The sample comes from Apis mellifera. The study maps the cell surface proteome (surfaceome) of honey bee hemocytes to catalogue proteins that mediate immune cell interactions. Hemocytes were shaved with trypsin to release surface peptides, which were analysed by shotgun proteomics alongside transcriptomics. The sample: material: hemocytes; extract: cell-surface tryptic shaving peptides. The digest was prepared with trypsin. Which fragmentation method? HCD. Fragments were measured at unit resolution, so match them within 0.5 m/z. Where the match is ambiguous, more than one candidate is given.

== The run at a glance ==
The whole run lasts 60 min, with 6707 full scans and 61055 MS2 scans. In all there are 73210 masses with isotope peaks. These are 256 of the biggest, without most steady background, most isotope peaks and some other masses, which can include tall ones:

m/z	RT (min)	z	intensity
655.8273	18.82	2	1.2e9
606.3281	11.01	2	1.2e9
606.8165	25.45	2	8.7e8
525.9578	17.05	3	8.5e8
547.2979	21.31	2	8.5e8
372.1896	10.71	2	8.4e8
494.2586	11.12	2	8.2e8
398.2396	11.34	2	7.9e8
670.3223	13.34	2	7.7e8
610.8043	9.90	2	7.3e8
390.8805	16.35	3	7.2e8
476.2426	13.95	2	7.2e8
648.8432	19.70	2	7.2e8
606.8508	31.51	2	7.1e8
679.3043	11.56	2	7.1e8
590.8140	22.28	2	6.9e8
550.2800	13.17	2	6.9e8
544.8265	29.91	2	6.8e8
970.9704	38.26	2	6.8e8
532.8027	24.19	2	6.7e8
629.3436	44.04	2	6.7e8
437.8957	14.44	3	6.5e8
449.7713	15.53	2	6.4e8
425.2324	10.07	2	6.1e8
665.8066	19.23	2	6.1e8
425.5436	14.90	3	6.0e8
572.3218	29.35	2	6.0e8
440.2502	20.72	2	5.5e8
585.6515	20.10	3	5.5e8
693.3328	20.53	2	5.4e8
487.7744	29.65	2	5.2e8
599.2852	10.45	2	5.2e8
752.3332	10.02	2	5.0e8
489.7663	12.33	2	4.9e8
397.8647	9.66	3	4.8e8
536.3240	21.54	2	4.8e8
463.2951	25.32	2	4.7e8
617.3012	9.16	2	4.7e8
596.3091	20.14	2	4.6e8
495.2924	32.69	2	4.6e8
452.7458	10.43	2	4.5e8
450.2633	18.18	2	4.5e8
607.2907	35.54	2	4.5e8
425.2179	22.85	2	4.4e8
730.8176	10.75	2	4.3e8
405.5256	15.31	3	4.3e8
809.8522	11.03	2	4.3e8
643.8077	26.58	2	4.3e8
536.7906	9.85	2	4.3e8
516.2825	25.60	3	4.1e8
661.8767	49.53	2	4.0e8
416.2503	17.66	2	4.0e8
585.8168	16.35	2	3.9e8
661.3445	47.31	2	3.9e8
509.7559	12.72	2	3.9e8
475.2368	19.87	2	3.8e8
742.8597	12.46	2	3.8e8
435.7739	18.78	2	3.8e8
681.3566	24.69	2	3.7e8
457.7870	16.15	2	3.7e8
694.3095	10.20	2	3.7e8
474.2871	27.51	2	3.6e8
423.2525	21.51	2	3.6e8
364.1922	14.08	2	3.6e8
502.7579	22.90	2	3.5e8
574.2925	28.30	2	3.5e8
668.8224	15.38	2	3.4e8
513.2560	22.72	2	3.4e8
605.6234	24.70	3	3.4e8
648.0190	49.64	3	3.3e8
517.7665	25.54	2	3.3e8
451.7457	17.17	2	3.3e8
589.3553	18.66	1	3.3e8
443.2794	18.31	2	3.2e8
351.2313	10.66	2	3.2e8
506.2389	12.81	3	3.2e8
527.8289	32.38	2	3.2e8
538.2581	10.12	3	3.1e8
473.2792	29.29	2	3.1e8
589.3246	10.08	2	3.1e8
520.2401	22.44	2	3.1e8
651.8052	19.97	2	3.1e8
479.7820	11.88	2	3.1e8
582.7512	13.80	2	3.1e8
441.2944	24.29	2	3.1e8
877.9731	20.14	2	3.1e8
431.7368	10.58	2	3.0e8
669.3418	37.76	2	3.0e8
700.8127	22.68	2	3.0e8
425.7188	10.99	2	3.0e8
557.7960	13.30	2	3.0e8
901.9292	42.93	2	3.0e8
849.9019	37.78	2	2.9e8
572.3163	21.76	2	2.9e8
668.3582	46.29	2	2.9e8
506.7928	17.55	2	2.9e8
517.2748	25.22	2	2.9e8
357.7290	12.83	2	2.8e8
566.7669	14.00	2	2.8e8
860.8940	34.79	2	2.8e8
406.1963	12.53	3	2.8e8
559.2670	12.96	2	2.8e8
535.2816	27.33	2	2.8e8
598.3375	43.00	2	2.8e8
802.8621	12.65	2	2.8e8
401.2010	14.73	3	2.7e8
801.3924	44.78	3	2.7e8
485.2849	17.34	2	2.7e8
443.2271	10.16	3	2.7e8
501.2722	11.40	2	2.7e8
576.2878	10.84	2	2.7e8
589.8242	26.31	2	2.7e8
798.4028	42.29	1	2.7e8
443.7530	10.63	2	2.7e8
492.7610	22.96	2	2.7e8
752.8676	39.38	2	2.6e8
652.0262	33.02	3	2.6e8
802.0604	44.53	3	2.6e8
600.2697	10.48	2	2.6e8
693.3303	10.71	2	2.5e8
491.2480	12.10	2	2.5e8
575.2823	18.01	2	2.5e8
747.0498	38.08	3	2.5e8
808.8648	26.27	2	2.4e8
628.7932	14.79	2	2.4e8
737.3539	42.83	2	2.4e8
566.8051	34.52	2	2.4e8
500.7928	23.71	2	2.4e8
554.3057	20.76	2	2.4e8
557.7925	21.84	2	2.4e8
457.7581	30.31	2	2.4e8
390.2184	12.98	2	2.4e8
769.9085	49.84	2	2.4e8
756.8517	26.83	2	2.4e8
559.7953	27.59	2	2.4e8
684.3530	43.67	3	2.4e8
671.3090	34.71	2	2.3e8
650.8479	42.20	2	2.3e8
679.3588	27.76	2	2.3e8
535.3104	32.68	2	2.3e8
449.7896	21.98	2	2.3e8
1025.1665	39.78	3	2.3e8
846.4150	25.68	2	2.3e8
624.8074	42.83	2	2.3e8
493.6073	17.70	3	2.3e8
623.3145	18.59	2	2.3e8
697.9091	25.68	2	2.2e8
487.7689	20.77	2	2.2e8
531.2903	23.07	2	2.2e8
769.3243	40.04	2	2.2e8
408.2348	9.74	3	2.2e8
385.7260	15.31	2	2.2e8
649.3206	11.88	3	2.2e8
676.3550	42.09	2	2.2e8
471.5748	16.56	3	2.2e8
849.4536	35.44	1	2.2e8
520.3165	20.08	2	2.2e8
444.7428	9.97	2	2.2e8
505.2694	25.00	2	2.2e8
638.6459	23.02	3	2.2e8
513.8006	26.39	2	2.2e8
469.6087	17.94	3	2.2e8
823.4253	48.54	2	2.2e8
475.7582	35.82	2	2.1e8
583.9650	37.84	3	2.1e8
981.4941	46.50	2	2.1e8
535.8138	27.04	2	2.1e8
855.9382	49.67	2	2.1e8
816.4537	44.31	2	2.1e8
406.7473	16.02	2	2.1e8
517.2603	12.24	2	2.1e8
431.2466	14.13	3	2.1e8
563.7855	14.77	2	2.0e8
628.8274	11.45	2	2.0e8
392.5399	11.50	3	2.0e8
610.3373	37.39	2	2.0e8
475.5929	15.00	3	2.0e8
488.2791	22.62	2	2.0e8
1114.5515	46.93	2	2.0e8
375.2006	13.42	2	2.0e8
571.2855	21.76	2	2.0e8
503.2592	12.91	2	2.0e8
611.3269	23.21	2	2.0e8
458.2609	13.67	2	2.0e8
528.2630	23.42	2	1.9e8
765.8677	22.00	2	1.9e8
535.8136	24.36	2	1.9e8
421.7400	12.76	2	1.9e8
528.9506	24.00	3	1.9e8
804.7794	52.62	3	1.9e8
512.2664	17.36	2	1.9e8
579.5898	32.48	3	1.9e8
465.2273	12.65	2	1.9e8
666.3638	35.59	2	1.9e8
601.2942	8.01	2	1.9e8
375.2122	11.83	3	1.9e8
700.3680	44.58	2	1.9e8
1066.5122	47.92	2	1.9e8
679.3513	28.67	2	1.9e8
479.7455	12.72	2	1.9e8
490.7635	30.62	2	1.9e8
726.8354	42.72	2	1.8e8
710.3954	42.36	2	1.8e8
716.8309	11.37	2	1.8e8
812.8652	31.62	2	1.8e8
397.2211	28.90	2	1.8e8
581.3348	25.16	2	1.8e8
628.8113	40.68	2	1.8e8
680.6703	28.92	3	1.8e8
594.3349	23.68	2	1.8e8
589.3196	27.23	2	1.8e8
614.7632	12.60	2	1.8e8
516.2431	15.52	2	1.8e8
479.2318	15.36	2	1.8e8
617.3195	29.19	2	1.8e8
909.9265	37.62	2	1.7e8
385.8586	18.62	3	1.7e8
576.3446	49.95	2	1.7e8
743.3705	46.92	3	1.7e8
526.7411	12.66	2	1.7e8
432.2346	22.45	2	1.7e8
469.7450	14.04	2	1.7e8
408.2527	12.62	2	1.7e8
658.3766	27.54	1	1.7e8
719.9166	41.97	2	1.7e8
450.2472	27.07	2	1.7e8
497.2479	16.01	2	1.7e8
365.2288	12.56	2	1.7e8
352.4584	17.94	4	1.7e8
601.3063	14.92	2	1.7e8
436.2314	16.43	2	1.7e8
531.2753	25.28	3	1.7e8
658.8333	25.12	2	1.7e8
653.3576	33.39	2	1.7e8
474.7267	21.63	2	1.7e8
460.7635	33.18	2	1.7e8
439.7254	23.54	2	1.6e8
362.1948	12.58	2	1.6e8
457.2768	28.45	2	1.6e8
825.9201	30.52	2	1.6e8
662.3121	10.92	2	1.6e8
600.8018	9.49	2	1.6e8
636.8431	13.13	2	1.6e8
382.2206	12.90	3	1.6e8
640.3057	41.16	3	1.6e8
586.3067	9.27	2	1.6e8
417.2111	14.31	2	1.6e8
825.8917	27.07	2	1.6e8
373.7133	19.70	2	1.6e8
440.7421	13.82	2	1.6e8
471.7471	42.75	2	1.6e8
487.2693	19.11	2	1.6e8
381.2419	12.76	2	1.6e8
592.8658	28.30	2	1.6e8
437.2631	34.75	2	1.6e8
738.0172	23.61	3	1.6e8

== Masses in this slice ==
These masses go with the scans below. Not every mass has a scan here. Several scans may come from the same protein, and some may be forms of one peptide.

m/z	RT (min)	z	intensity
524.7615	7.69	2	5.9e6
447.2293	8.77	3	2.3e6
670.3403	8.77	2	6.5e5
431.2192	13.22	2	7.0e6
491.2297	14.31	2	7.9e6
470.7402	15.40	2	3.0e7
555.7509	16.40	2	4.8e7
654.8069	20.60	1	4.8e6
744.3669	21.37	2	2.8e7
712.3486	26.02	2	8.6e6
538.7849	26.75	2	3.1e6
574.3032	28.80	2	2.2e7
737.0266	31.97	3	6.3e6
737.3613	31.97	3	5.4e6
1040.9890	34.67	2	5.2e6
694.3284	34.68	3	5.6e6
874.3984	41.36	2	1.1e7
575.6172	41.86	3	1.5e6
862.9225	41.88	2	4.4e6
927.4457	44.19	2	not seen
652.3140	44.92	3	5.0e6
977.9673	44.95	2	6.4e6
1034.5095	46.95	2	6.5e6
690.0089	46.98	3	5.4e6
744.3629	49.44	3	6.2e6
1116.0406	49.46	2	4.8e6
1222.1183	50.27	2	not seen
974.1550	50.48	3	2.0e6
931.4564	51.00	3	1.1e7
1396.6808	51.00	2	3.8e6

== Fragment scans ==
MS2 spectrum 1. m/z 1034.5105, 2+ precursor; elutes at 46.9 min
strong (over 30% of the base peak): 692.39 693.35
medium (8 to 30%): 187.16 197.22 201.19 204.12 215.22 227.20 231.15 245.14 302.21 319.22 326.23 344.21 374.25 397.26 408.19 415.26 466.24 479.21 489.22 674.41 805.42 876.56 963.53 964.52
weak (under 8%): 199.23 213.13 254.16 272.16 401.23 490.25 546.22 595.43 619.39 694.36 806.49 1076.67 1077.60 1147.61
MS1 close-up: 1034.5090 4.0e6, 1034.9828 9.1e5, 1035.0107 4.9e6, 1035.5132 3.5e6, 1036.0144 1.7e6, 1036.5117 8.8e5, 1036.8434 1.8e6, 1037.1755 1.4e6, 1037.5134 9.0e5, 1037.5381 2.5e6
Labelled peaks: 187.16 a2 or y2-NH3, 197.22 b2-H2O, 204.12 y2, 215.22 b2, 302.21 y3-NH3, 319.22 y3, 326.23 b3-H2O, 344.21 b3, 397.26 b4-H2O, 415.26 b4, 466.24 y4, 595.43 y5, 674.41 y6-H2O, 692.39 y6, 693.35 y6 M+1, 805.42 y7, 806.49 y7 M+1, 876.56 y8, 963.53 y9, 964.52 y9 M+1, 1076.67 y10, 1147.61 y11
Rank 1: LTEAVDEYAISALPEFDGK
Certainty: 0.99

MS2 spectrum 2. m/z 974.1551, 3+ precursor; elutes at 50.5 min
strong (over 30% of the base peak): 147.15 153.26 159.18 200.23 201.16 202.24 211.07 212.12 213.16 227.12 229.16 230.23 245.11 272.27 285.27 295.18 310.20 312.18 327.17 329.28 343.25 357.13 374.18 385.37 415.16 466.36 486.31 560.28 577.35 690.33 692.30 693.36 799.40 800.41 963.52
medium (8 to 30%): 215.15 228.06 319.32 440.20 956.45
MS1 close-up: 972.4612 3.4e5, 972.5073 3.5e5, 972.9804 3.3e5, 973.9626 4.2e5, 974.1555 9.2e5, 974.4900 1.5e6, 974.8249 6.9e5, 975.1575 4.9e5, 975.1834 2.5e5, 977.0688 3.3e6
Against scan 1, this peptide measures about 852.44 Da heavier. The peaks in common include scan 1's y3, y4, y6 and y9.
Labelled peaks: 147.15 y1, 319.32 y3, 466.36 y4, 577.35 b5, 690.33 b6, 692.30 y6, 693.36 y6 M+1, 963.52 y9
Rank 1: KGYEVLYLTEAVDEYAISALPEFDGK
Certainty: 0.90

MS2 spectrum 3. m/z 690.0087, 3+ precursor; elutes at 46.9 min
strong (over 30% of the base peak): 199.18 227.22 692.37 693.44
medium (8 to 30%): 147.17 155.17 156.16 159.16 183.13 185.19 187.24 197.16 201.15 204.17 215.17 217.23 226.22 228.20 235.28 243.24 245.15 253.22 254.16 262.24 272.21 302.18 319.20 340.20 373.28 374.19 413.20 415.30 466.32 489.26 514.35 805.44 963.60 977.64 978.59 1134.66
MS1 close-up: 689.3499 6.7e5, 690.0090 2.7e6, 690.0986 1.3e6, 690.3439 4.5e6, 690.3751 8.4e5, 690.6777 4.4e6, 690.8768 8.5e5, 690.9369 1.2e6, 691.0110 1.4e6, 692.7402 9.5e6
Same neutral mass as scan 1, in a different charge state and at about the same time. Shared peaks include that scan's b2, b4, y2, y3, y4, y6, y7 and y9.
Labelled peaks: 147.17 y1, 187.24 a2, 197.16 b2-H2O, 204.17 y2, 215.17 b2, 302.18 y3-NH3, 319.20 y3, 415.30 b4, 466.32 y4, 514.35 b5, 692.37 y6, 693.44 y6 M+1, 805.44 y7, 963.60 y9
Rank 1: LTEAVDEYAISALPEFDGK
Certainty: 0.99

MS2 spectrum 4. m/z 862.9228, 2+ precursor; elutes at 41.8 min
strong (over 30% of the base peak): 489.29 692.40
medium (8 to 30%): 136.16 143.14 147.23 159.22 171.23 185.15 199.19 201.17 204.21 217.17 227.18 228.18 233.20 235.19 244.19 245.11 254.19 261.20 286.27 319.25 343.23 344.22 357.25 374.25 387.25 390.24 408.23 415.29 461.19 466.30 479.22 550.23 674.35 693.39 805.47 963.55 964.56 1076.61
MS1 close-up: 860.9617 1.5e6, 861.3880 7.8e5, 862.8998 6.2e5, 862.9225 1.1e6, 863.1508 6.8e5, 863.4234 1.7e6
Compared with scan 3, this peptide measures about 343.17 Da lighter. The peaks in common include scan 3's y1, y2, y3, y4, y6, y7 and y9. Moved by the same mass: that scan's b5 to 171.23 (b2 here).
Labelled peaks: 136.16 Y immonium, 143.14 a2, 147.23 y1, 171.23 b2, 204.21 y2, 286.27 b3, 319.25 y3, 387.25 a4, 415.29 b4, 466.30 y4, 550.23 a5, 674.35 y6-H2O, 692.40 y6, 693.39 y6 M+1, 805.47 y7, 963.55 y9, 964.56 y9 M+1, 1076.61 y10
Rank 1: AVDEYAISALPEFDGK
Certainty: 0.99

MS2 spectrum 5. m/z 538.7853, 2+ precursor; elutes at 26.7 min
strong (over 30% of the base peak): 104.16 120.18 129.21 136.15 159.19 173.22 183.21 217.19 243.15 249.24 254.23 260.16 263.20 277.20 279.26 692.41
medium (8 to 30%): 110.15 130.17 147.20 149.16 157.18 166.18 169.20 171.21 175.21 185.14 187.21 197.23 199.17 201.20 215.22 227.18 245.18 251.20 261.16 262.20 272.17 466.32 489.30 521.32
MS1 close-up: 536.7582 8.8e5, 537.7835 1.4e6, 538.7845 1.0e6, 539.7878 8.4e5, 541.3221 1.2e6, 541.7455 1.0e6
Against scan 4, this peptide measures about 648.28 Da lighter. Shared peaks include scan 4's y1, y4 and y6.
Labelled peaks: 120.18 F immonium, 129.21 y1-H2O, 147.20 y1, 173.22 a2, 183.21 b2-H2O, 187.21 y2-NH3, 201.20 b2, 254.23 b3-H2O, 272.17 b3, 466.32 y4, 692.41 y6
Rank 1: ISALPEFDGK
Certainty: 0.99

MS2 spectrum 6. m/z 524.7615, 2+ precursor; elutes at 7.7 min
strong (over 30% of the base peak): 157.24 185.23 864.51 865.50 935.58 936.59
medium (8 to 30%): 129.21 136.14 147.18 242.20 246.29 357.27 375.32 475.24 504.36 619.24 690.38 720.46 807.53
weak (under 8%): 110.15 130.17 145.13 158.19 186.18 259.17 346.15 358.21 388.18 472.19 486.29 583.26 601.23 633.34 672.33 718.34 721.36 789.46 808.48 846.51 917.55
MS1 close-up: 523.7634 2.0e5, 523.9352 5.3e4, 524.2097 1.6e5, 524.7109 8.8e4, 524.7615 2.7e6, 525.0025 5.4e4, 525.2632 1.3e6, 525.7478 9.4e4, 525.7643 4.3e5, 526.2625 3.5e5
Labelled peaks: 129.21 y1-H2O, 147.18 y1, 157.24 a2, 185.23 b2, 242.20 b3, 246.29 y2, 357.27 y3-H2O, 375.32 y3, 486.29 y4-H2O, 504.36 y4, 633.34 y5, 720.46 y6, 721.36 y6 M+1, 789.46 y7-H2O, 807.53 y7, 808.48 y7 M+1, 846.51 y8-H2O, 864.51 y8, 865.50 y8 M+1, 917.55 y9-H2O, 935.58 y9, 936.59 y9 M+1
Rank 1: IAGSSEEEVK
Certainty: 0.99

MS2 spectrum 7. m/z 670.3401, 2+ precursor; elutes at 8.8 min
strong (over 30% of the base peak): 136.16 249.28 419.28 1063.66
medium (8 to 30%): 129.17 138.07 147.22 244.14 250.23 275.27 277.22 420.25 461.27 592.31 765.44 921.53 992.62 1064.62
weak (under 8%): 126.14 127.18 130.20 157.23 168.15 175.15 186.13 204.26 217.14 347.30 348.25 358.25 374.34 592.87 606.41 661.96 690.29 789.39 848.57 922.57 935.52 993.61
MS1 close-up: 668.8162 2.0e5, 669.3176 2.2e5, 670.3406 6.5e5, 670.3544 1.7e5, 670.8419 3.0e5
Labelled peaks: 129.17 y1-H2O, 147.22 y1, 249.28 a2, 275.27 y2, 277.22 b2, 348.25 b3, 374.34 y3, 690.29 b7-H2O, 848.57 y7, 935.52 y8, 992.62 y9, 993.61 y9 M+1, 1063.66 y10, 1064.62 y10 M+1
Rank 1: YIAGSSEEEVKK
Certainty: 0.99

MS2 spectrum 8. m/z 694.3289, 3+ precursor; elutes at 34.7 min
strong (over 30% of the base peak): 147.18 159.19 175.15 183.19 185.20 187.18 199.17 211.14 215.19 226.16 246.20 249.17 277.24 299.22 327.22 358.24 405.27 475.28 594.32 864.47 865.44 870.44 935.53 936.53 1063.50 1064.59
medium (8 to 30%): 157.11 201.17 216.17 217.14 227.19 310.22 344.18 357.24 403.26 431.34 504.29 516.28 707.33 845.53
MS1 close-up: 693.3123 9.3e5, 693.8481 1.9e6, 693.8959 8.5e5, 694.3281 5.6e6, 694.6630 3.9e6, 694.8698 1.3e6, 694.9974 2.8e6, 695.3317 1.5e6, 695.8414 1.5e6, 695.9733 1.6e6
Against scan 6, this peptide measures about 1032.46 Da heavier. The peaks in common include scan 6's y1, y2, y4, y8 and y9.
Labelled peaks: 147.18 y1, 157.11 b2-H2O, 175.15 b2, 246.20 y2, 357.24 y3-H2O, 403.26 a4, 431.34 b4, 504.29 y4, 594.32 b5, 707.33 b6, 864.47 y8, 865.44 y8 M+1, 870.44 b7, 935.53 y9, 936.53 y9 M+1
Rank 1: SSQQYIYYIAGSSEEEVK
Certainty: 0.99

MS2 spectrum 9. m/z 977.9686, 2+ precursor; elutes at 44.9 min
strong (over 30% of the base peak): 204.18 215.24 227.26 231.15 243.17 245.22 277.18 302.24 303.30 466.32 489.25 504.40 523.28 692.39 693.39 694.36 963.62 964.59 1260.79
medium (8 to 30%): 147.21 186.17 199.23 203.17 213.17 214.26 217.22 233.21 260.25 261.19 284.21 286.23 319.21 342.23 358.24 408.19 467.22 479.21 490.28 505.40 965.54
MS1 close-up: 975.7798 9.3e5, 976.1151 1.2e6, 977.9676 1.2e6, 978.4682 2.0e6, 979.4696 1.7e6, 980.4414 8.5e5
Relative to scan 3, the neutral mass is about 113.08 Da lighter. The peaks in common include scan 3's y1, y2, y3, y4, y6 and y9. Moved by the same mass: that scan's b4 to 302.24 (b3 here).
Labelled peaks: 147.21 y1, 186.17 y2-H2O, 203.17 a2, 204.18 y2, 213.17 b2-H2O, 231.15 b2, 284.21 b3-H2O, 302.24 b3, 319.21 y3, 466.32 y4, 692.39 y6, 963.62 y9
Rank 1: TEAVDEYAISALPEFDGK
Certainty: 0.90

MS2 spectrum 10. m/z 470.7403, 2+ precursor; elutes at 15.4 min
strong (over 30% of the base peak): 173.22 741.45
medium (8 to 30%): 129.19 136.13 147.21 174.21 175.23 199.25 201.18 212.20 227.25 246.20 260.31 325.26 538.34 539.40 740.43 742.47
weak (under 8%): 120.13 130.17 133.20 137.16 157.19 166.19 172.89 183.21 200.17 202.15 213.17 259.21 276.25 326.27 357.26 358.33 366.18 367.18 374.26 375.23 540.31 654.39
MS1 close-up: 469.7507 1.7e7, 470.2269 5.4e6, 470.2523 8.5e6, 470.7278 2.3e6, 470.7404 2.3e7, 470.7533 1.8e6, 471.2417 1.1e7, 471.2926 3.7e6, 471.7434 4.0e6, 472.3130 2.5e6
Labelled peaks: 136.13 Y immonium, 157.19 y1-H2O, 173.22 a2, 183.21 b2-H2O, 201.18 b2, 259.21 y2-NH3, 260.31 a3, 276.25 y2, 357.26 y3-H2O, 358.33 y3-NH3, 538.34 y4, 740.43 y6
Rank 1: SLSDYVTR
Certainty: 0.99

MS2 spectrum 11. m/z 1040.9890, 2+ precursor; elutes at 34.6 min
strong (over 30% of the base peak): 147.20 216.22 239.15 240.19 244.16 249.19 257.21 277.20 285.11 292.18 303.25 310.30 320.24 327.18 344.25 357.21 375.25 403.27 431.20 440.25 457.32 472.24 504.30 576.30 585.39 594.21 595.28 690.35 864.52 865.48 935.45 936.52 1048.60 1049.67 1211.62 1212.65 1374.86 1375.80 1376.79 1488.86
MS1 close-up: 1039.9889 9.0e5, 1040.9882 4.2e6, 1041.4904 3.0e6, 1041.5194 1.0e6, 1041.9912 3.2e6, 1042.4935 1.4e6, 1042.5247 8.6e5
Same neutral mass as scan 8, at another charge and at about the same time. The peaks in common include that scan's b4, b5, y4, y8 and y9.
Labelled peaks: 147.20 y1 or a2, 285.11 b3-H2O, 303.25 b3, 375.25 y3, 431.20 b4, 504.30 y4, 576.30 b5-H2O, 594.21 b5, 690.35 b6-NH3, 864.52 y8, 935.45 y9, 936.52 y9 M+1, 1048.60 y10, 1049.67 y10 M+1, 1211.62 y11, 1374.86 y12
Rank 1: SSQQYIYYIAGSSEEEVK
Certainty: 0.99

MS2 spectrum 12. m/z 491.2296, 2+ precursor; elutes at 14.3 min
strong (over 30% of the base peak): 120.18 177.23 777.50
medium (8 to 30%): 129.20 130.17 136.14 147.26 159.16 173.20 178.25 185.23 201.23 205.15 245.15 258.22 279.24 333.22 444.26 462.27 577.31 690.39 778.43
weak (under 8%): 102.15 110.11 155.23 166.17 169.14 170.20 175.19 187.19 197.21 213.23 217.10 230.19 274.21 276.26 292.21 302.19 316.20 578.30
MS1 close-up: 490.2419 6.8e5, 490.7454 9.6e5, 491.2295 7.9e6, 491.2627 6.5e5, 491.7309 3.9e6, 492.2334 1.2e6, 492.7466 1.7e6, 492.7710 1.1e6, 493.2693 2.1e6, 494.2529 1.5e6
Labelled peaks: 120.18 F immonium, 129.20 y1-H2O, 147.26 y1, 177.23 a2, 187.19 b2-H2O, 205.15 b2, 258.22 y2-H2O, 274.21 b3-H2O, 276.26 y2, 292.21 b3, 316.20 y3-NH3, 333.22 y3, 444.26 y4-H2O, 462.27 y4, 577.31 y5, 578.30 y5 M+1, 690.39 y6, 777.50 y7, 778.43 y7 M+1
Rank 1: GFSLDEGEK
Certainty: 0.99

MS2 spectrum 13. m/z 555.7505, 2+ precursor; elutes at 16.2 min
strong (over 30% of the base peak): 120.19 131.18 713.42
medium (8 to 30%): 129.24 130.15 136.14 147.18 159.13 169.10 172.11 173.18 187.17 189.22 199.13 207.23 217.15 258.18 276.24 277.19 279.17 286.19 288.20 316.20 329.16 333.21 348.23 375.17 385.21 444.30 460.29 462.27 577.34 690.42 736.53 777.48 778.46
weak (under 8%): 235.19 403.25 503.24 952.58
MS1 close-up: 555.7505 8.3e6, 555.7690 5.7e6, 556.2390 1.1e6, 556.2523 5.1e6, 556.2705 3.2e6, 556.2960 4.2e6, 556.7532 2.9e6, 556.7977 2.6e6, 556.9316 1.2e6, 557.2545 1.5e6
Relative to scan 12, the neutral mass is about 129.04 Da heavier. The peaks in common include that scan's y1, y2, y3, y4, y5, y6 and y7.
Labelled peaks: 120.19 F immonium, 129.24 y1-H2O, 147.18 y1, 159.13 a2, 169.10 b2-H2O, 187.17 b2, 258.18 y2-H2O, 276.24 y2, 316.20 b3-H2O or y3-NH3, 333.21 y3, 403.25 b4-H2O, 444.30 y4-H2O, 462.27 y4, 577.34 y5, 690.42 y6, 777.48 y7
Rank 1: EGFSLDEGEK
Certainty: 0.99

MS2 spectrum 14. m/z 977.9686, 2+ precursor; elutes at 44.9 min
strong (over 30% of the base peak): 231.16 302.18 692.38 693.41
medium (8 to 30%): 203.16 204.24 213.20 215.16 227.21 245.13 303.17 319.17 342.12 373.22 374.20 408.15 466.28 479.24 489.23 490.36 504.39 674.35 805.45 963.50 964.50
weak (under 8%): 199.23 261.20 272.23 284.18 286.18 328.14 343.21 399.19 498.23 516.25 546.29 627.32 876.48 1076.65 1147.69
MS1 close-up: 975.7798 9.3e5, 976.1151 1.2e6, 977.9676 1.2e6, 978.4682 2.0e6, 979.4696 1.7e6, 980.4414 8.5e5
Same precursor as scan 9 and at about the same time. Shared peaks include scan 9's b2, b3, y2, y3, y4, y6 and y9.
Labelled peaks: 203.16 a2, 204.24 y2, 213.20 b2-H2O, 231.16 b2, 284.18 b3-H2O, 302.18 b3, 319.17 y3, 373.22 a4, 466.28 y4, 498.23 b5-H2O, 516.25 b5, 627.32 b6-H2O, 674.35 y6-H2O, 692.38 y6, 693.41 y6 M+1, 805.45 y7, 876.48 y8, 963.50 y9, 964.50 y9 M+1, 1076.65 y10, 1147.69 y11
Rank 1: TEAVDEYAISALPEFDGK
Certainty: 0.99

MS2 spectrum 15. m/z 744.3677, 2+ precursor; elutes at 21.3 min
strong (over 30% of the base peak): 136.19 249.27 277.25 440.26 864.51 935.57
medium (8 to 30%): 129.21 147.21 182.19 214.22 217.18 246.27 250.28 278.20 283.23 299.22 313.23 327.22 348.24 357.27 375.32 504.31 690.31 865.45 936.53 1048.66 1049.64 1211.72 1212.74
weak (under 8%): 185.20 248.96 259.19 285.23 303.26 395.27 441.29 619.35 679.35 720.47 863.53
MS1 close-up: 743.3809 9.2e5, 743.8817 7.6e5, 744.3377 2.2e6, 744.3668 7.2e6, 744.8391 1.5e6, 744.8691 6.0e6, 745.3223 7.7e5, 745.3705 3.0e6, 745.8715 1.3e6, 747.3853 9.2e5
Compared with scan 6, this peptide measures about 439.21 Da heavier. The peaks in common include scan 6's y1, y2, y3, y4, y6, y8 and y9.
Labelled peaks: 129.21 y1-H2O, 136.19 Y immonium, 147.21 y1, 246.27 y2, 249.27 a2, 259.19 b2-H2O, 277.25 b2, 357.27 y3-H2O, 375.32 y3, 395.27 y7-H2O 2+, 440.26 b3, 441.29 b3 M+1, 504.31 y4, 720.47 y6, 864.51 y8, 865.45 y8 M+1, 935.57 y9, 936.53 y9 M+1, 1048.66 y10, 1049.64 y10 M+1, 1211.72 y11, 1212.74 y11 M+1
Rank 1: IYYIAGSSEEEVK
Certainty: 0.99

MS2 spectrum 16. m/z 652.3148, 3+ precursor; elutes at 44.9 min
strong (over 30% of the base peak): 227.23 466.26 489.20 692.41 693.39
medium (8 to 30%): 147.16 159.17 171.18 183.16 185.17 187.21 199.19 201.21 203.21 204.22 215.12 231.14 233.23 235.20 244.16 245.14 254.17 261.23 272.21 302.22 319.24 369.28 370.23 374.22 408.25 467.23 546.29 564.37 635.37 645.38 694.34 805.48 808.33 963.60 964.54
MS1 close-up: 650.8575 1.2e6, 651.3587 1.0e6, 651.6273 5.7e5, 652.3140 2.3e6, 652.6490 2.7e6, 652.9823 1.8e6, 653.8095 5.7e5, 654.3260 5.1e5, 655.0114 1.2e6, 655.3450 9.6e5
Same neutral mass as scan 9, at another charge and at about the same time. Shared peaks include scan 9's b2, b3, y1, y2, y3, y4, y6 and y9.
Labelled peaks: 147.16 y1, 187.21 y2-NH3, 203.21 a2, 204.22 y2, 231.14 b2, 302.22 b3, 319.24 y3, 466.26 y4, 467.23 y4 M+1, 645.38 b6, 692.41 y6, 693.39 y6 M+1, 805.48 y7, 808.33 b7, 963.60 y9, 964.54 y9 M+1
Rank 1: TEAVDEYAISALPEFDGK
Certainty: 0.99

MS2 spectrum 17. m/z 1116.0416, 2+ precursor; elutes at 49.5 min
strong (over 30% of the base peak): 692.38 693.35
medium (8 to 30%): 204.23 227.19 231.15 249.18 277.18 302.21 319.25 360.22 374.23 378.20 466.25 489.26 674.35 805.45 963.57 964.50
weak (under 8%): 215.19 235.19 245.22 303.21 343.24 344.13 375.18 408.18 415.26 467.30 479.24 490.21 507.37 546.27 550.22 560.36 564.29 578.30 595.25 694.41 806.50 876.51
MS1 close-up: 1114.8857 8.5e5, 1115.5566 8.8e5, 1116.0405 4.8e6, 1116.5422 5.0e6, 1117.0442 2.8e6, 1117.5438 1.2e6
Compared with scan 1, the neutral mass is about 163.06 Da heavier. Shared peaks include scan 1's y2, y3, y4, y5, y6, y7, y8 and y9. Shifted by that mass: that scan's b2 to 378.20 (b3 here), b3 to 507.37 (b4 here).
Labelled peaks: 204.23 y2, 249.18 a2, 277.18 b2, 302.21 y3-NH3, 319.25 y3, 360.22 b3-H2O, 378.20 b3, 466.25 y4, 467.30 y4 M+1, 479.24 a4, 489.26 b4-H2O, 490.21 b4-H2O M+1, 507.37 b4, 560.36 b5-H2O, 595.25 y5, 674.35 y6-H2O, 692.38 y6, 693.35 y6 M+1, 805.45 y7, 806.50 y7 M+1, 876.51 y8, 963.57 y9, 964.50 y9 M+1
Rank 1: YLTEAVDEYAISALPEFDGK
Certainty: 0.99

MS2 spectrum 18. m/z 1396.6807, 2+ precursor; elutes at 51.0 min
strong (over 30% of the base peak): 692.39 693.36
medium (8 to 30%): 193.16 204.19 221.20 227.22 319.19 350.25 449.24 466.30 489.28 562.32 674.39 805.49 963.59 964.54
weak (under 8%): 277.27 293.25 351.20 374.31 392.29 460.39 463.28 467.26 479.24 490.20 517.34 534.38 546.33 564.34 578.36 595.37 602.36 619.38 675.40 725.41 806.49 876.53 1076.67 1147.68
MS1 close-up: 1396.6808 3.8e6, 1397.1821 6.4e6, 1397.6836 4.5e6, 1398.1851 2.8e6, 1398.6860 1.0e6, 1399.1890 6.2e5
Against scan 2, this peptide measures about 128.10 Da lighter. Shared peaks include that scan's y3, y4, y6 and y9. Moved by the same mass: that scan's b5 to 449.24 (b4 here), b6 to 562.32 (b5 here).
Labelled peaks: 193.16 a2, 204.19 y2, 221.20 b2, 319.19 y3, 350.25 b3, 351.20 b3 M+1, 449.24 b4, 466.30 y4, 467.26 y4 M+1, 534.38 a5, 562.32 b5, 578.36 y5-NH3, 595.37 y5, 674.39 y6-H2O, 692.39 y6, 693.36 y6 M+1, 725.41 b6, 805.49 y7, 806.49 y7 M+1, 876.53 y8, 963.59 y9, 964.54 y9 M+1, 1076.67 y10, 1147.68 y11
Rank 1: GYEVLYLTEAVDEYAISALPEFDGK
Certainty: 0.99

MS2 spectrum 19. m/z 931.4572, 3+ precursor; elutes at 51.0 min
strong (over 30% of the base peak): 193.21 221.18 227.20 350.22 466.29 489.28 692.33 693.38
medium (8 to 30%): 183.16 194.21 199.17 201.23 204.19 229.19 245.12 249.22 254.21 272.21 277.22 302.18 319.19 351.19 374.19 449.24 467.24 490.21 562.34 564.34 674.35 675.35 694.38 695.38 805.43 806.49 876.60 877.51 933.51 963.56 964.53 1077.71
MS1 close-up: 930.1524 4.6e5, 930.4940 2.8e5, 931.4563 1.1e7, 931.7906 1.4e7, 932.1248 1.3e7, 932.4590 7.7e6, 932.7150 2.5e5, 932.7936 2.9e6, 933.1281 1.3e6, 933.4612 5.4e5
Same neutral mass as scan 18, in a different charge state and at about the same time. The peaks in common include that scan's b5, y2, y3, y4, y6, y7, y8 and y9.
Labelled peaks: 193.21 a2, 204.19 y2, 221.18 b2, 302.18 y3-NH3, 319.19 y3, 350.22 b3, 351.19 b3 M+1, 449.24 b4, 466.29 y4, 562.34 b5, 674.35 y6-H2O, 675.35 y6-NH3, 692.33 y6, 805.43 y7, 876.60 y8, 963.56 y9
Rank 1: GYEVLYLTEAVDEYAISALPEFDGK
Certainty: 0.90

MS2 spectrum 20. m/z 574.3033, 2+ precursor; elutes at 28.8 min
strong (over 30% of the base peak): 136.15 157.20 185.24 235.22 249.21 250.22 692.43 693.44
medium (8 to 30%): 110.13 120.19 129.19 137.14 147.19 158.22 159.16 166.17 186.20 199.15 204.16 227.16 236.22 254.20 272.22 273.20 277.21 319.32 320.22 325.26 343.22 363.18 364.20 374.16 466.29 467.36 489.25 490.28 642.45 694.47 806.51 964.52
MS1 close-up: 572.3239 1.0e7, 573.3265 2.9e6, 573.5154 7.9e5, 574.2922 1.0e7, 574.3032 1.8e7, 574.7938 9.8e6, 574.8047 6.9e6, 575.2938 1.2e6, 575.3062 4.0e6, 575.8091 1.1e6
Against scan 5, this peptide measures about 71.04 Da heavier. The peaks in common include scan 5's y1, y4 and y6. Shifted by that mass: scan 5's b2 to 272.22 (b3 here), b3 to 343.22 (b4 here).
Labelled peaks: 120.19 F immonium, 129.19 y1-H2O, 147.19 y1, 157.20 a2, 185.24 b2, 204.16 y2, 254.20 b3-H2O, 272.22 b3, 319.32 y3, 325.26 b4-H2O, 343.22 b4, 466.29 y4, 692.43 y6
Rank 1: AISALPEFDGK
Certainty: 0.99

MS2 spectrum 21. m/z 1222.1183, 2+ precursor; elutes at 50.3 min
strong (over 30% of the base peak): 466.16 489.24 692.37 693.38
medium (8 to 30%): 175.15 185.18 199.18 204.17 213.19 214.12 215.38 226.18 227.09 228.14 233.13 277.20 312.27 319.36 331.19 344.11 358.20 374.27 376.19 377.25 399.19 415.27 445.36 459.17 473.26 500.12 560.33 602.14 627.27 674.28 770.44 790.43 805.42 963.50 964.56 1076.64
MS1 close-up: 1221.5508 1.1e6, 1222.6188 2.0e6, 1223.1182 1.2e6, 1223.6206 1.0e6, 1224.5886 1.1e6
Against scan 17, the neutral mass is about 212.15 Da heavier. Recurring here: scan 17's y2, y4, y6, y7 and y9. Moved by the same mass: that scan's b2 to 489.24 (b4 here).
Labelled peaks: 185.18 a2, 204.17 y2, 213.19 b2, 358.20 b3-H2O, 376.19 b3, 466.16 y4, 489.24 b4, 692.37 y6, 693.38 y6 M+1, 790.43 b7, 805.42 y7, 963.50 y9, 964.56 y9 M+1, 1076.64 y10
Rank 1: VLYLTEAVDEYAISALPEFDGK
Certainty: 0.99

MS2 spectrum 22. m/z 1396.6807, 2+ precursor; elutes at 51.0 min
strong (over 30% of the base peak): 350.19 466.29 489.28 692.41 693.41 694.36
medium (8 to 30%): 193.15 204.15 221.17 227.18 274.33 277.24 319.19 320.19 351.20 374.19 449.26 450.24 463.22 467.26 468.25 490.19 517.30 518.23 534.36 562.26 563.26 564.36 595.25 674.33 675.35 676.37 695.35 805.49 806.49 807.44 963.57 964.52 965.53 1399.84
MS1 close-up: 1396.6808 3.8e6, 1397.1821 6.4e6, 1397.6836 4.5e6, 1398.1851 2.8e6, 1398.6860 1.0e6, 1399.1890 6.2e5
Same precursor as scan 18 and at about the same time. The peaks in common include scan 18's b5, y2, y3, y4, y5, y6, y7 and y9.
Labelled peaks: 193.15 a2, 204.15 y2, 221.17 b2, 319.19 y3, 350.19 b3, 449.26 b4, 466.29 y4, 534.36 a5, 562.26 b5, 595.25 y5, 674.33 y6-H2O, 675.35 y6-NH3, 692.41 y6, 805.49 y7, 963.57 y9
Rank 1: GYEVLYLTEAVDEYAISALPEFDGK
Certainty: 0.90

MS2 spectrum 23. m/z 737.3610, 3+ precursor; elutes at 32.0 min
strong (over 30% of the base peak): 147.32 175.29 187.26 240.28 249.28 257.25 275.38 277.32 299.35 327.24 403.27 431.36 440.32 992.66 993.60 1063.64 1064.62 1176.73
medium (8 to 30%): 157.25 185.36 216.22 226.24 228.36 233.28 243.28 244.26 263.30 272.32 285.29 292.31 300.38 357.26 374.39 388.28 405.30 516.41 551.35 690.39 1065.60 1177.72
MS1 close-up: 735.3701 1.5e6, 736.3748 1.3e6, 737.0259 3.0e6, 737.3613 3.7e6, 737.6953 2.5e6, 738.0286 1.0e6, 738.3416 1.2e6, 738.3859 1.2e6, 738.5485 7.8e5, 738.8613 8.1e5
Labelled peaks: 147.32 y1, 157.25 b2-H2O, 175.29 b2, 216.22 b4 2+, 257.25 y2-H2O, 275.38 y2, 285.29 b3-H2O, 374.39 y3, 431.36 b4, 690.39 b6-NH3, 992.66 y9, 993.60 y9 M+1, 1063.64 y10, 1064.62 y10 M+1, 1176.73 y11, 1177.72 y11 M+1
Rank 1: SSQQYIYYIAGSSEEEVKK isolated at M+1
Certainty: 0.90

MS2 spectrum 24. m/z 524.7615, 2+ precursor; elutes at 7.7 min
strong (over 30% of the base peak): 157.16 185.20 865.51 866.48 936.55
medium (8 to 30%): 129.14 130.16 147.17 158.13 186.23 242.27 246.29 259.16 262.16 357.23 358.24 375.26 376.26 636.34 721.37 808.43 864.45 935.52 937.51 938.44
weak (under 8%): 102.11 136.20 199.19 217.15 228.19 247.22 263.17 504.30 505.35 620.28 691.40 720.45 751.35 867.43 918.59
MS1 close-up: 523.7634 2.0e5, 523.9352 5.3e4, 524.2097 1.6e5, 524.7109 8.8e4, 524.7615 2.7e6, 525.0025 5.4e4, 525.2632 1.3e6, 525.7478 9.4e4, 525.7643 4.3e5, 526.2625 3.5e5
Same precursor as scan 6 and at about the same time. Shared peaks include scan 6's b3, y1, y2, y3, y4, y6, y8 and y9.
Labelled peaks: 129.14 y1-H2O, 147.17 y1, 157.16 a2, 185.20 b2, 228.19 y2-H2O, 242.27 b3, 246.29 y2, 357.23 y3-H2O, 358.24 y3-NH3, 375.26 y3, 504.30 y4, 720.45 y6, 864.45 y8, 918.59 y9-NH3, 935.52 y9
Rank 1: IAGSSEEEVK
Certainty: 0.99

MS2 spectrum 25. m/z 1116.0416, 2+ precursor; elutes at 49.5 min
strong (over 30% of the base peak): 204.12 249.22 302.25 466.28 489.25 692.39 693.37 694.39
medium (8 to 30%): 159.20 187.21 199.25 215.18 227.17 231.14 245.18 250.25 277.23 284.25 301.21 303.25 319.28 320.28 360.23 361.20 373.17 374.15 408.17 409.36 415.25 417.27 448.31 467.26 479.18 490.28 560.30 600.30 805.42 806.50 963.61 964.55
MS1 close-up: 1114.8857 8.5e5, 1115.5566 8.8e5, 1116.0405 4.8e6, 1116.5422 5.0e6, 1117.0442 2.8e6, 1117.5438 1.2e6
The same precursor as scan 17 and at about the same time. Recurring here: that scan's b2, y2, y3, y4, y6, y7 and y9.
Labelled peaks: 187.21 y2-NH3, 204.12 y2, 249.22 a2, 277.23 b2, 301.21 y3-H2O, 319.28 y3, 360.23 b3-H2O, 448.31 y4-H2O, 466.28 y4, 489.25 b4-H2O, 560.30 b5-H2O, 692.39 y6, 805.42 y7, 963.61 y9
Rank 1: YLTEAVDEYAISALPEFDGK
Certainty: 0.90

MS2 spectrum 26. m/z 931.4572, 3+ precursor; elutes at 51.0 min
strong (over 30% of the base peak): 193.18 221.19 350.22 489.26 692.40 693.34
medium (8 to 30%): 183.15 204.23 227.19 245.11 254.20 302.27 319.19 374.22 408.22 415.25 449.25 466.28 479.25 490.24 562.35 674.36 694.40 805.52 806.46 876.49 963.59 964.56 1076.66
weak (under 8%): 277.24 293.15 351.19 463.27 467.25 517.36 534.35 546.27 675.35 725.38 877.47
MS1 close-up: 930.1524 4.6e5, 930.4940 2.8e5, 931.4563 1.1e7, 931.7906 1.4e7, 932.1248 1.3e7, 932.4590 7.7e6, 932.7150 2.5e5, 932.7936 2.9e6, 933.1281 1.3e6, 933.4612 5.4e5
Same precursor as scan 19 and at about the same time. The peaks in common include scan 19's b5, y2, y3, y4, y6, y7, y8 and y9.
Labelled peaks: 193.18 a2, 204.23 y2, 221.19 b2, 302.27 y3-NH3, 319.19 y3, 350.22 b3, 351.19 b3 M+1, 449.25 b4, 466.28 y4, 467.25 y4 M+1, 534.35 a5, 562.35 b5, 674.36 y6-H2O, 692.40 y6, 693.34 y6 M+1, 725.38 b6, 805.52 y7, 806.46 y7 M+1, 876.49 y8, 877.47 y8 M+1, 963.59 y9, 964.56 y9 M+1, 1076.66 y10
Rank 1: GYEVLYLTEAVDEYAISALPEFDGK
Certainty: 0.99

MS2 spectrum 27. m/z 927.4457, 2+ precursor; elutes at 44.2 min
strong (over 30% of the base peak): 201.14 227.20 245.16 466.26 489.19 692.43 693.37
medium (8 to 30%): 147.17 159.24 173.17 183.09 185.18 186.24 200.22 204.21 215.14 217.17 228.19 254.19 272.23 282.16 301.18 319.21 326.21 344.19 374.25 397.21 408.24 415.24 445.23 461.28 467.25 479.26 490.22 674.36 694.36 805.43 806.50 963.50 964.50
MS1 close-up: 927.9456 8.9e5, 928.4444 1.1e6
Compared with scan 16, this peptide measures about 101.05 Da lighter. Recurring here: that scan's y1, y2, y3, y4, y6, y7 and y9. Moved by the same mass: that scan's b3 to 201.14 (b2 here).
Labelled peaks: 147.17 y1, 173.17 a2, 183.09 b2-H2O, 201.14 b2, 204.21 y2, 272.23 a3, 282.16 b3-H2O, 301.18 y3-H2O, 319.21 y3, 397.21 b4-H2O, 415.24 b4, 466.26 y4, 674.36 y6-H2O, 692.43 y6, 805.43 y7, 963.50 y9
Rank 1: EAVDEYAISALPEFDGK
Certainty: 0.99

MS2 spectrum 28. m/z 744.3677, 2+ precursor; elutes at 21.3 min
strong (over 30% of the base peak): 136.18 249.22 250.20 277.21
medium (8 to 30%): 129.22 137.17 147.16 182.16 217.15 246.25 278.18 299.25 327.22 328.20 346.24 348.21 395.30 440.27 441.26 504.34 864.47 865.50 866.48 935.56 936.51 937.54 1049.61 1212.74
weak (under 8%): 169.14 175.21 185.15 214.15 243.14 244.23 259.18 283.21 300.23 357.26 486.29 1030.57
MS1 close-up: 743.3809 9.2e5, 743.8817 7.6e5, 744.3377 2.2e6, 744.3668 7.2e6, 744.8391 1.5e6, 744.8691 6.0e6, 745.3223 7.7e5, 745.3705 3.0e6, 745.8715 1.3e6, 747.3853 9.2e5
Same precursor as scan 15 and at about the same time. Shared peaks include that scan's b2, b3, y1, y2, y4, y8 and y9.
Labelled peaks: 129.22 y1-H2O, 136.18 Y immonium, 147.16 y1, 246.25 y2, 249.22 a2, 259.18 b2-H2O, 277.21 b2, 357.26 y3-H2O, 395.30 y7-H2O 2+, 440.27 b3, 486.29 y4-H2O, 504.34 y4, 864.47 y8, 935.56 y9, 1030.57 y10-H2O
Rank 1: IYYIAGSSEEEVK
Certainty: 0.99

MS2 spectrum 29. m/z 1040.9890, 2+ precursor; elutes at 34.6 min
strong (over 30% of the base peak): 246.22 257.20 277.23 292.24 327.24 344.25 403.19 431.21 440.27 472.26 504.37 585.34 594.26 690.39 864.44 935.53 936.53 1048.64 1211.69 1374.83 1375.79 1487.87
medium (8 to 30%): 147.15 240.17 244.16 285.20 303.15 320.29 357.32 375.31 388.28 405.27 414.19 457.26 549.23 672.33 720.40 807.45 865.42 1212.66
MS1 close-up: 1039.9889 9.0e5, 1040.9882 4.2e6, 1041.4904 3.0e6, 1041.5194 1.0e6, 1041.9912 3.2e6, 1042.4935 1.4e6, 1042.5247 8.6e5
Same precursor as scan 11 and at about the same time. Recurring here: scan 11's b5, y3, y4, y8, y9, y10, y11 and y12.
Labelled peaks: 147.15 a2 or y1, 246.22 y2, 285.20 b3-H2O, 303.15 b3, 357.32 y3-H2O, 375.31 y3, 414.19 b4-NH3, 431.21 b4, 504.37 y4, 594.26 b5, 690.39 b6-NH3, 720.40 y6, 807.45 y7, 864.44 y8, 865.42 y8 M+1, 935.53 y9, 936.53 y9 M+1, 1048.64 y10, 1211.69 y11, 1212.66 y11 M+1, 1374.83 y12, 1375.79 y12 M+1, 1487.87 y13
Rank 1: SSQQYIYYIAGSSEEEVK
Certainty: 0.99

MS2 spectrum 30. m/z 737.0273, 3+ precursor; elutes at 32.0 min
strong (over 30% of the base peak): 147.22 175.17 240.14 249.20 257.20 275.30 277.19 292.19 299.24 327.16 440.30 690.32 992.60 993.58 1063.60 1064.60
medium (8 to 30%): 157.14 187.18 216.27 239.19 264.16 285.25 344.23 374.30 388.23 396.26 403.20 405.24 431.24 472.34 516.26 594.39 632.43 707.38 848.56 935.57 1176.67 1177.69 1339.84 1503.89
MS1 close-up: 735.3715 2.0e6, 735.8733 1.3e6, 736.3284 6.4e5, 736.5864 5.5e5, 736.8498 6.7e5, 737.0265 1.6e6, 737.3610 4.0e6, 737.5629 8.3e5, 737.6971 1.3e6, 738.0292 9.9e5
Relative to scan 8, the neutral mass is about 128.10 Da heavier. Shared peaks include scan 8's b2, b4, b5, b6 and y1. Moved by the same mass: scan 8's y2 to 374.30 (y3 here), y4 to 632.43 (y5 here), y8 to 992.60 (y9 here), y9 to 1063.60 (y10 here).
Labelled peaks: 147.22 y1, 157.14 b2-H2O, 175.17 b2, 216.27 b4 2+, 257.20 y2-H2O, 275.30 y2, 285.25 b3-H2O, 374.30 y3, 403.20 a4, 431.24 b4, 594.39 b5, 632.43 y5, 707.38 b6, 848.56 y7, 935.57 y8, 992.60 y9, 993.58 y9 M+1, 1063.60 y10, 1064.60 y10 M+1, 1176.67 y11, 1177.69 y11 M+1, 1339.84 y12
Rank 1: SSQQYIYYIAGSSEEEVKK
Certainty: 0.99

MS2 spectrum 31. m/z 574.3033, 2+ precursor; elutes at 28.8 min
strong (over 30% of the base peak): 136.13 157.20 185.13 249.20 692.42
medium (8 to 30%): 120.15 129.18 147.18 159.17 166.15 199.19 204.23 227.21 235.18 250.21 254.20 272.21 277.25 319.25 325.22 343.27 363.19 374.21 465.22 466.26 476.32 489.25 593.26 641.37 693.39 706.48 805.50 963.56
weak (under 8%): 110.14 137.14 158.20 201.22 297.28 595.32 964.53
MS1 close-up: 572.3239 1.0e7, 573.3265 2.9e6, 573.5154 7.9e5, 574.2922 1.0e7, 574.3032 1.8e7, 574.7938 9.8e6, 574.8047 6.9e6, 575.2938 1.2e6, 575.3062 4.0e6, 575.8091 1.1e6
Same precursor as scan 20 and at about the same time. Shared peaks include scan 20's b2, b3, b4, y1, y2, y3, y4 and y6.
Labelled peaks: 120.15 F immonium, 129.18 y1-H2O, 147.18 y1, 157.20 a2, 185.13 b2, 204.23 y2, 254.20 b3-H2O, 272.21 b3, 319.25 y3, 325.22 b4-H2O, 343.27 b4, 466.26 y4, 595.32 y5, 692.42 y6, 693.39 y6 M+1, 805.50 y7, 963.56 y9, 964.53 y9 M+1
Rank 1: AISALPEFDGK
Certainty: 0.99

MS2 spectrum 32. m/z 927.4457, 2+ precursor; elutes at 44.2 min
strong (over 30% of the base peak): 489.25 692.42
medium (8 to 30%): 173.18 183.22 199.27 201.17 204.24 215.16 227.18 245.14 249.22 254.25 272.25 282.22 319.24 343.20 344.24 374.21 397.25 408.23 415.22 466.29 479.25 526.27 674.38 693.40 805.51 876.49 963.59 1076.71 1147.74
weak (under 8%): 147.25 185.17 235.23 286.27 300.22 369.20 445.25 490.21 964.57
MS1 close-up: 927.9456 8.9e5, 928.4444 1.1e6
Same precursor as scan 27 and at about the same time. The peaks in common include scan 27's b4, y1, y2, y3, y4, y6, y7 and y9.
Labelled peaks: 147.25 y1, 173.18 a2, 183.22 b2-H2O, 201.17 b2, 204.24 y2, 272.25 a3, 282.22 b3-H2O, 300.22 b3, 319.24 y3, 397.25 b4-H2O, 415.22 b4, 466.29 y4, 526.27 b5-H2O, 674.38 y6-H2O, 692.42 y6, 693.40 y6 M+1, 805.51 y7, 876.49 y8, 963.59 y9, 964.57 y9 M+1, 1076.71 y10, 1147.74 y11
Rank 1: EAVDEYAISALPEFDGK
Certainty: 0.99

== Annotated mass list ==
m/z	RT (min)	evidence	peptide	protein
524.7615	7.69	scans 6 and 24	IAGSSEEEVK	Heat shock protein 83 (A0A7M7R608)
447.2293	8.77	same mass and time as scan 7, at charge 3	YIAGSSEEEVKK	Heat shock protein 83 (A0A7M7R608)
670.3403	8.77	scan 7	YIAGSSEEEVKK	Heat shock protein 83 (A0A7M7R608)
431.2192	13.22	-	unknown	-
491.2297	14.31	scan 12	GFSLDEGEK	Heat shock protein 83 (A0A7M7R608)
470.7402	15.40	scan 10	SLSDYVTR	Heat shock protein 83 (A0A7M7R608)
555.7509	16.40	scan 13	EGFSLDEGEK	Heat shock protein 83 (A0A7M7R608)
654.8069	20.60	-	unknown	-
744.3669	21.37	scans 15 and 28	IYYIAGSSEEEVK	Heat shock protein 83 (A0A7M7R608)
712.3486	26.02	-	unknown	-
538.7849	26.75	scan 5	ISALPEFDGK	Heat shock protein 83 (A0A7M7R608)
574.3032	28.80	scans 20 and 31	AISALPEFDGK	Heat shock protein 83 (A0A7M7R608)
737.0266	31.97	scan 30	SSQQYIYYIAGSSEEEVKK	Heat shock protein 83 (A0A7M7R608)
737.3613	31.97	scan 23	SSQQYIYYIAGSSEEEVKK isolated at M+1	Heat shock protein 83 (A0A7M7R608)
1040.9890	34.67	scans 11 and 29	SSQQYIYYIAGSSEEEVK	Heat shock protein 83 (A0A7M7R608)
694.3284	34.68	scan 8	SSQQYIYYIAGSSEEEVK	Heat shock protein 83 (A0A7M7R608)
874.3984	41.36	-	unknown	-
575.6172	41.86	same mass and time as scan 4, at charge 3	AVDEYAISALPEFDGK	Heat shock protein 83 (A0A7M7R608)
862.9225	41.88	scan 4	AVDEYAISALPEFDGK	Heat shock protein 83 (A0A7M7R608)
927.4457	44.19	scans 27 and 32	EAVDEYAISALPEFDGK	Heat shock protein 83 (A0A7M7R608)
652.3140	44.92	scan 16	TEAVDEYAISALPEFDGK	Heat shock protein 83 (A0A7M7R608)
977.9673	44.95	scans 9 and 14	TEAVDEYAISALPEFDGK	Heat shock protein 83 (A0A7M7R608)
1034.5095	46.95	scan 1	LTEAVDEYAISALPEFDGK	Heat shock protein 83 (A0A7M7R608)
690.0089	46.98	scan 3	LTEAVDEYAISALPEFDGK	Heat shock protein 83 (A0A7M7R608)
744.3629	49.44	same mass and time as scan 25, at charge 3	YLTEAVDEYAISALPEFDGK	Heat shock protein 83 (A0A7M7R608)
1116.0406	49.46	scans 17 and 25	YLTEAVDEYAISALPEFDGK	Heat shock protein 83 (A0A7M7R608)
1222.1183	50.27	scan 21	VLYLTEAVDEYAISALPEFDGK	Heat shock protein 83 (A0A7M7R608)
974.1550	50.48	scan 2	KGYEVLYLTEAVDEYAISALPEFDGK	Heat shock protein 83 (A0A7M7R608)
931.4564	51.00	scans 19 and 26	GYEVLYLTEAVDEYAISALPEFDGK	Heat shock protein 83 (A0A7M7R608)
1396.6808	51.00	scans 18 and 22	GYEVLYLTEAVDEYAISALPEFDGK	Heat shock protein 83 (A0A7M7R608)

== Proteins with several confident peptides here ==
- Scans 1, 2, 3, 4, 5, 6, 7, 8, 9, 10, 11, 12, 13, 14, 15, 16, 17, 18, 19, 20, 21, 22, 23, 24, 25, 26, 27, 28, 29, 30, 31 and 32: 18 peptides of Heat shock protein 83 (412150, A0A7M7R608). These scans cover residues 528-535, 538-556, 566-591 and 599-608 of its 798 residues.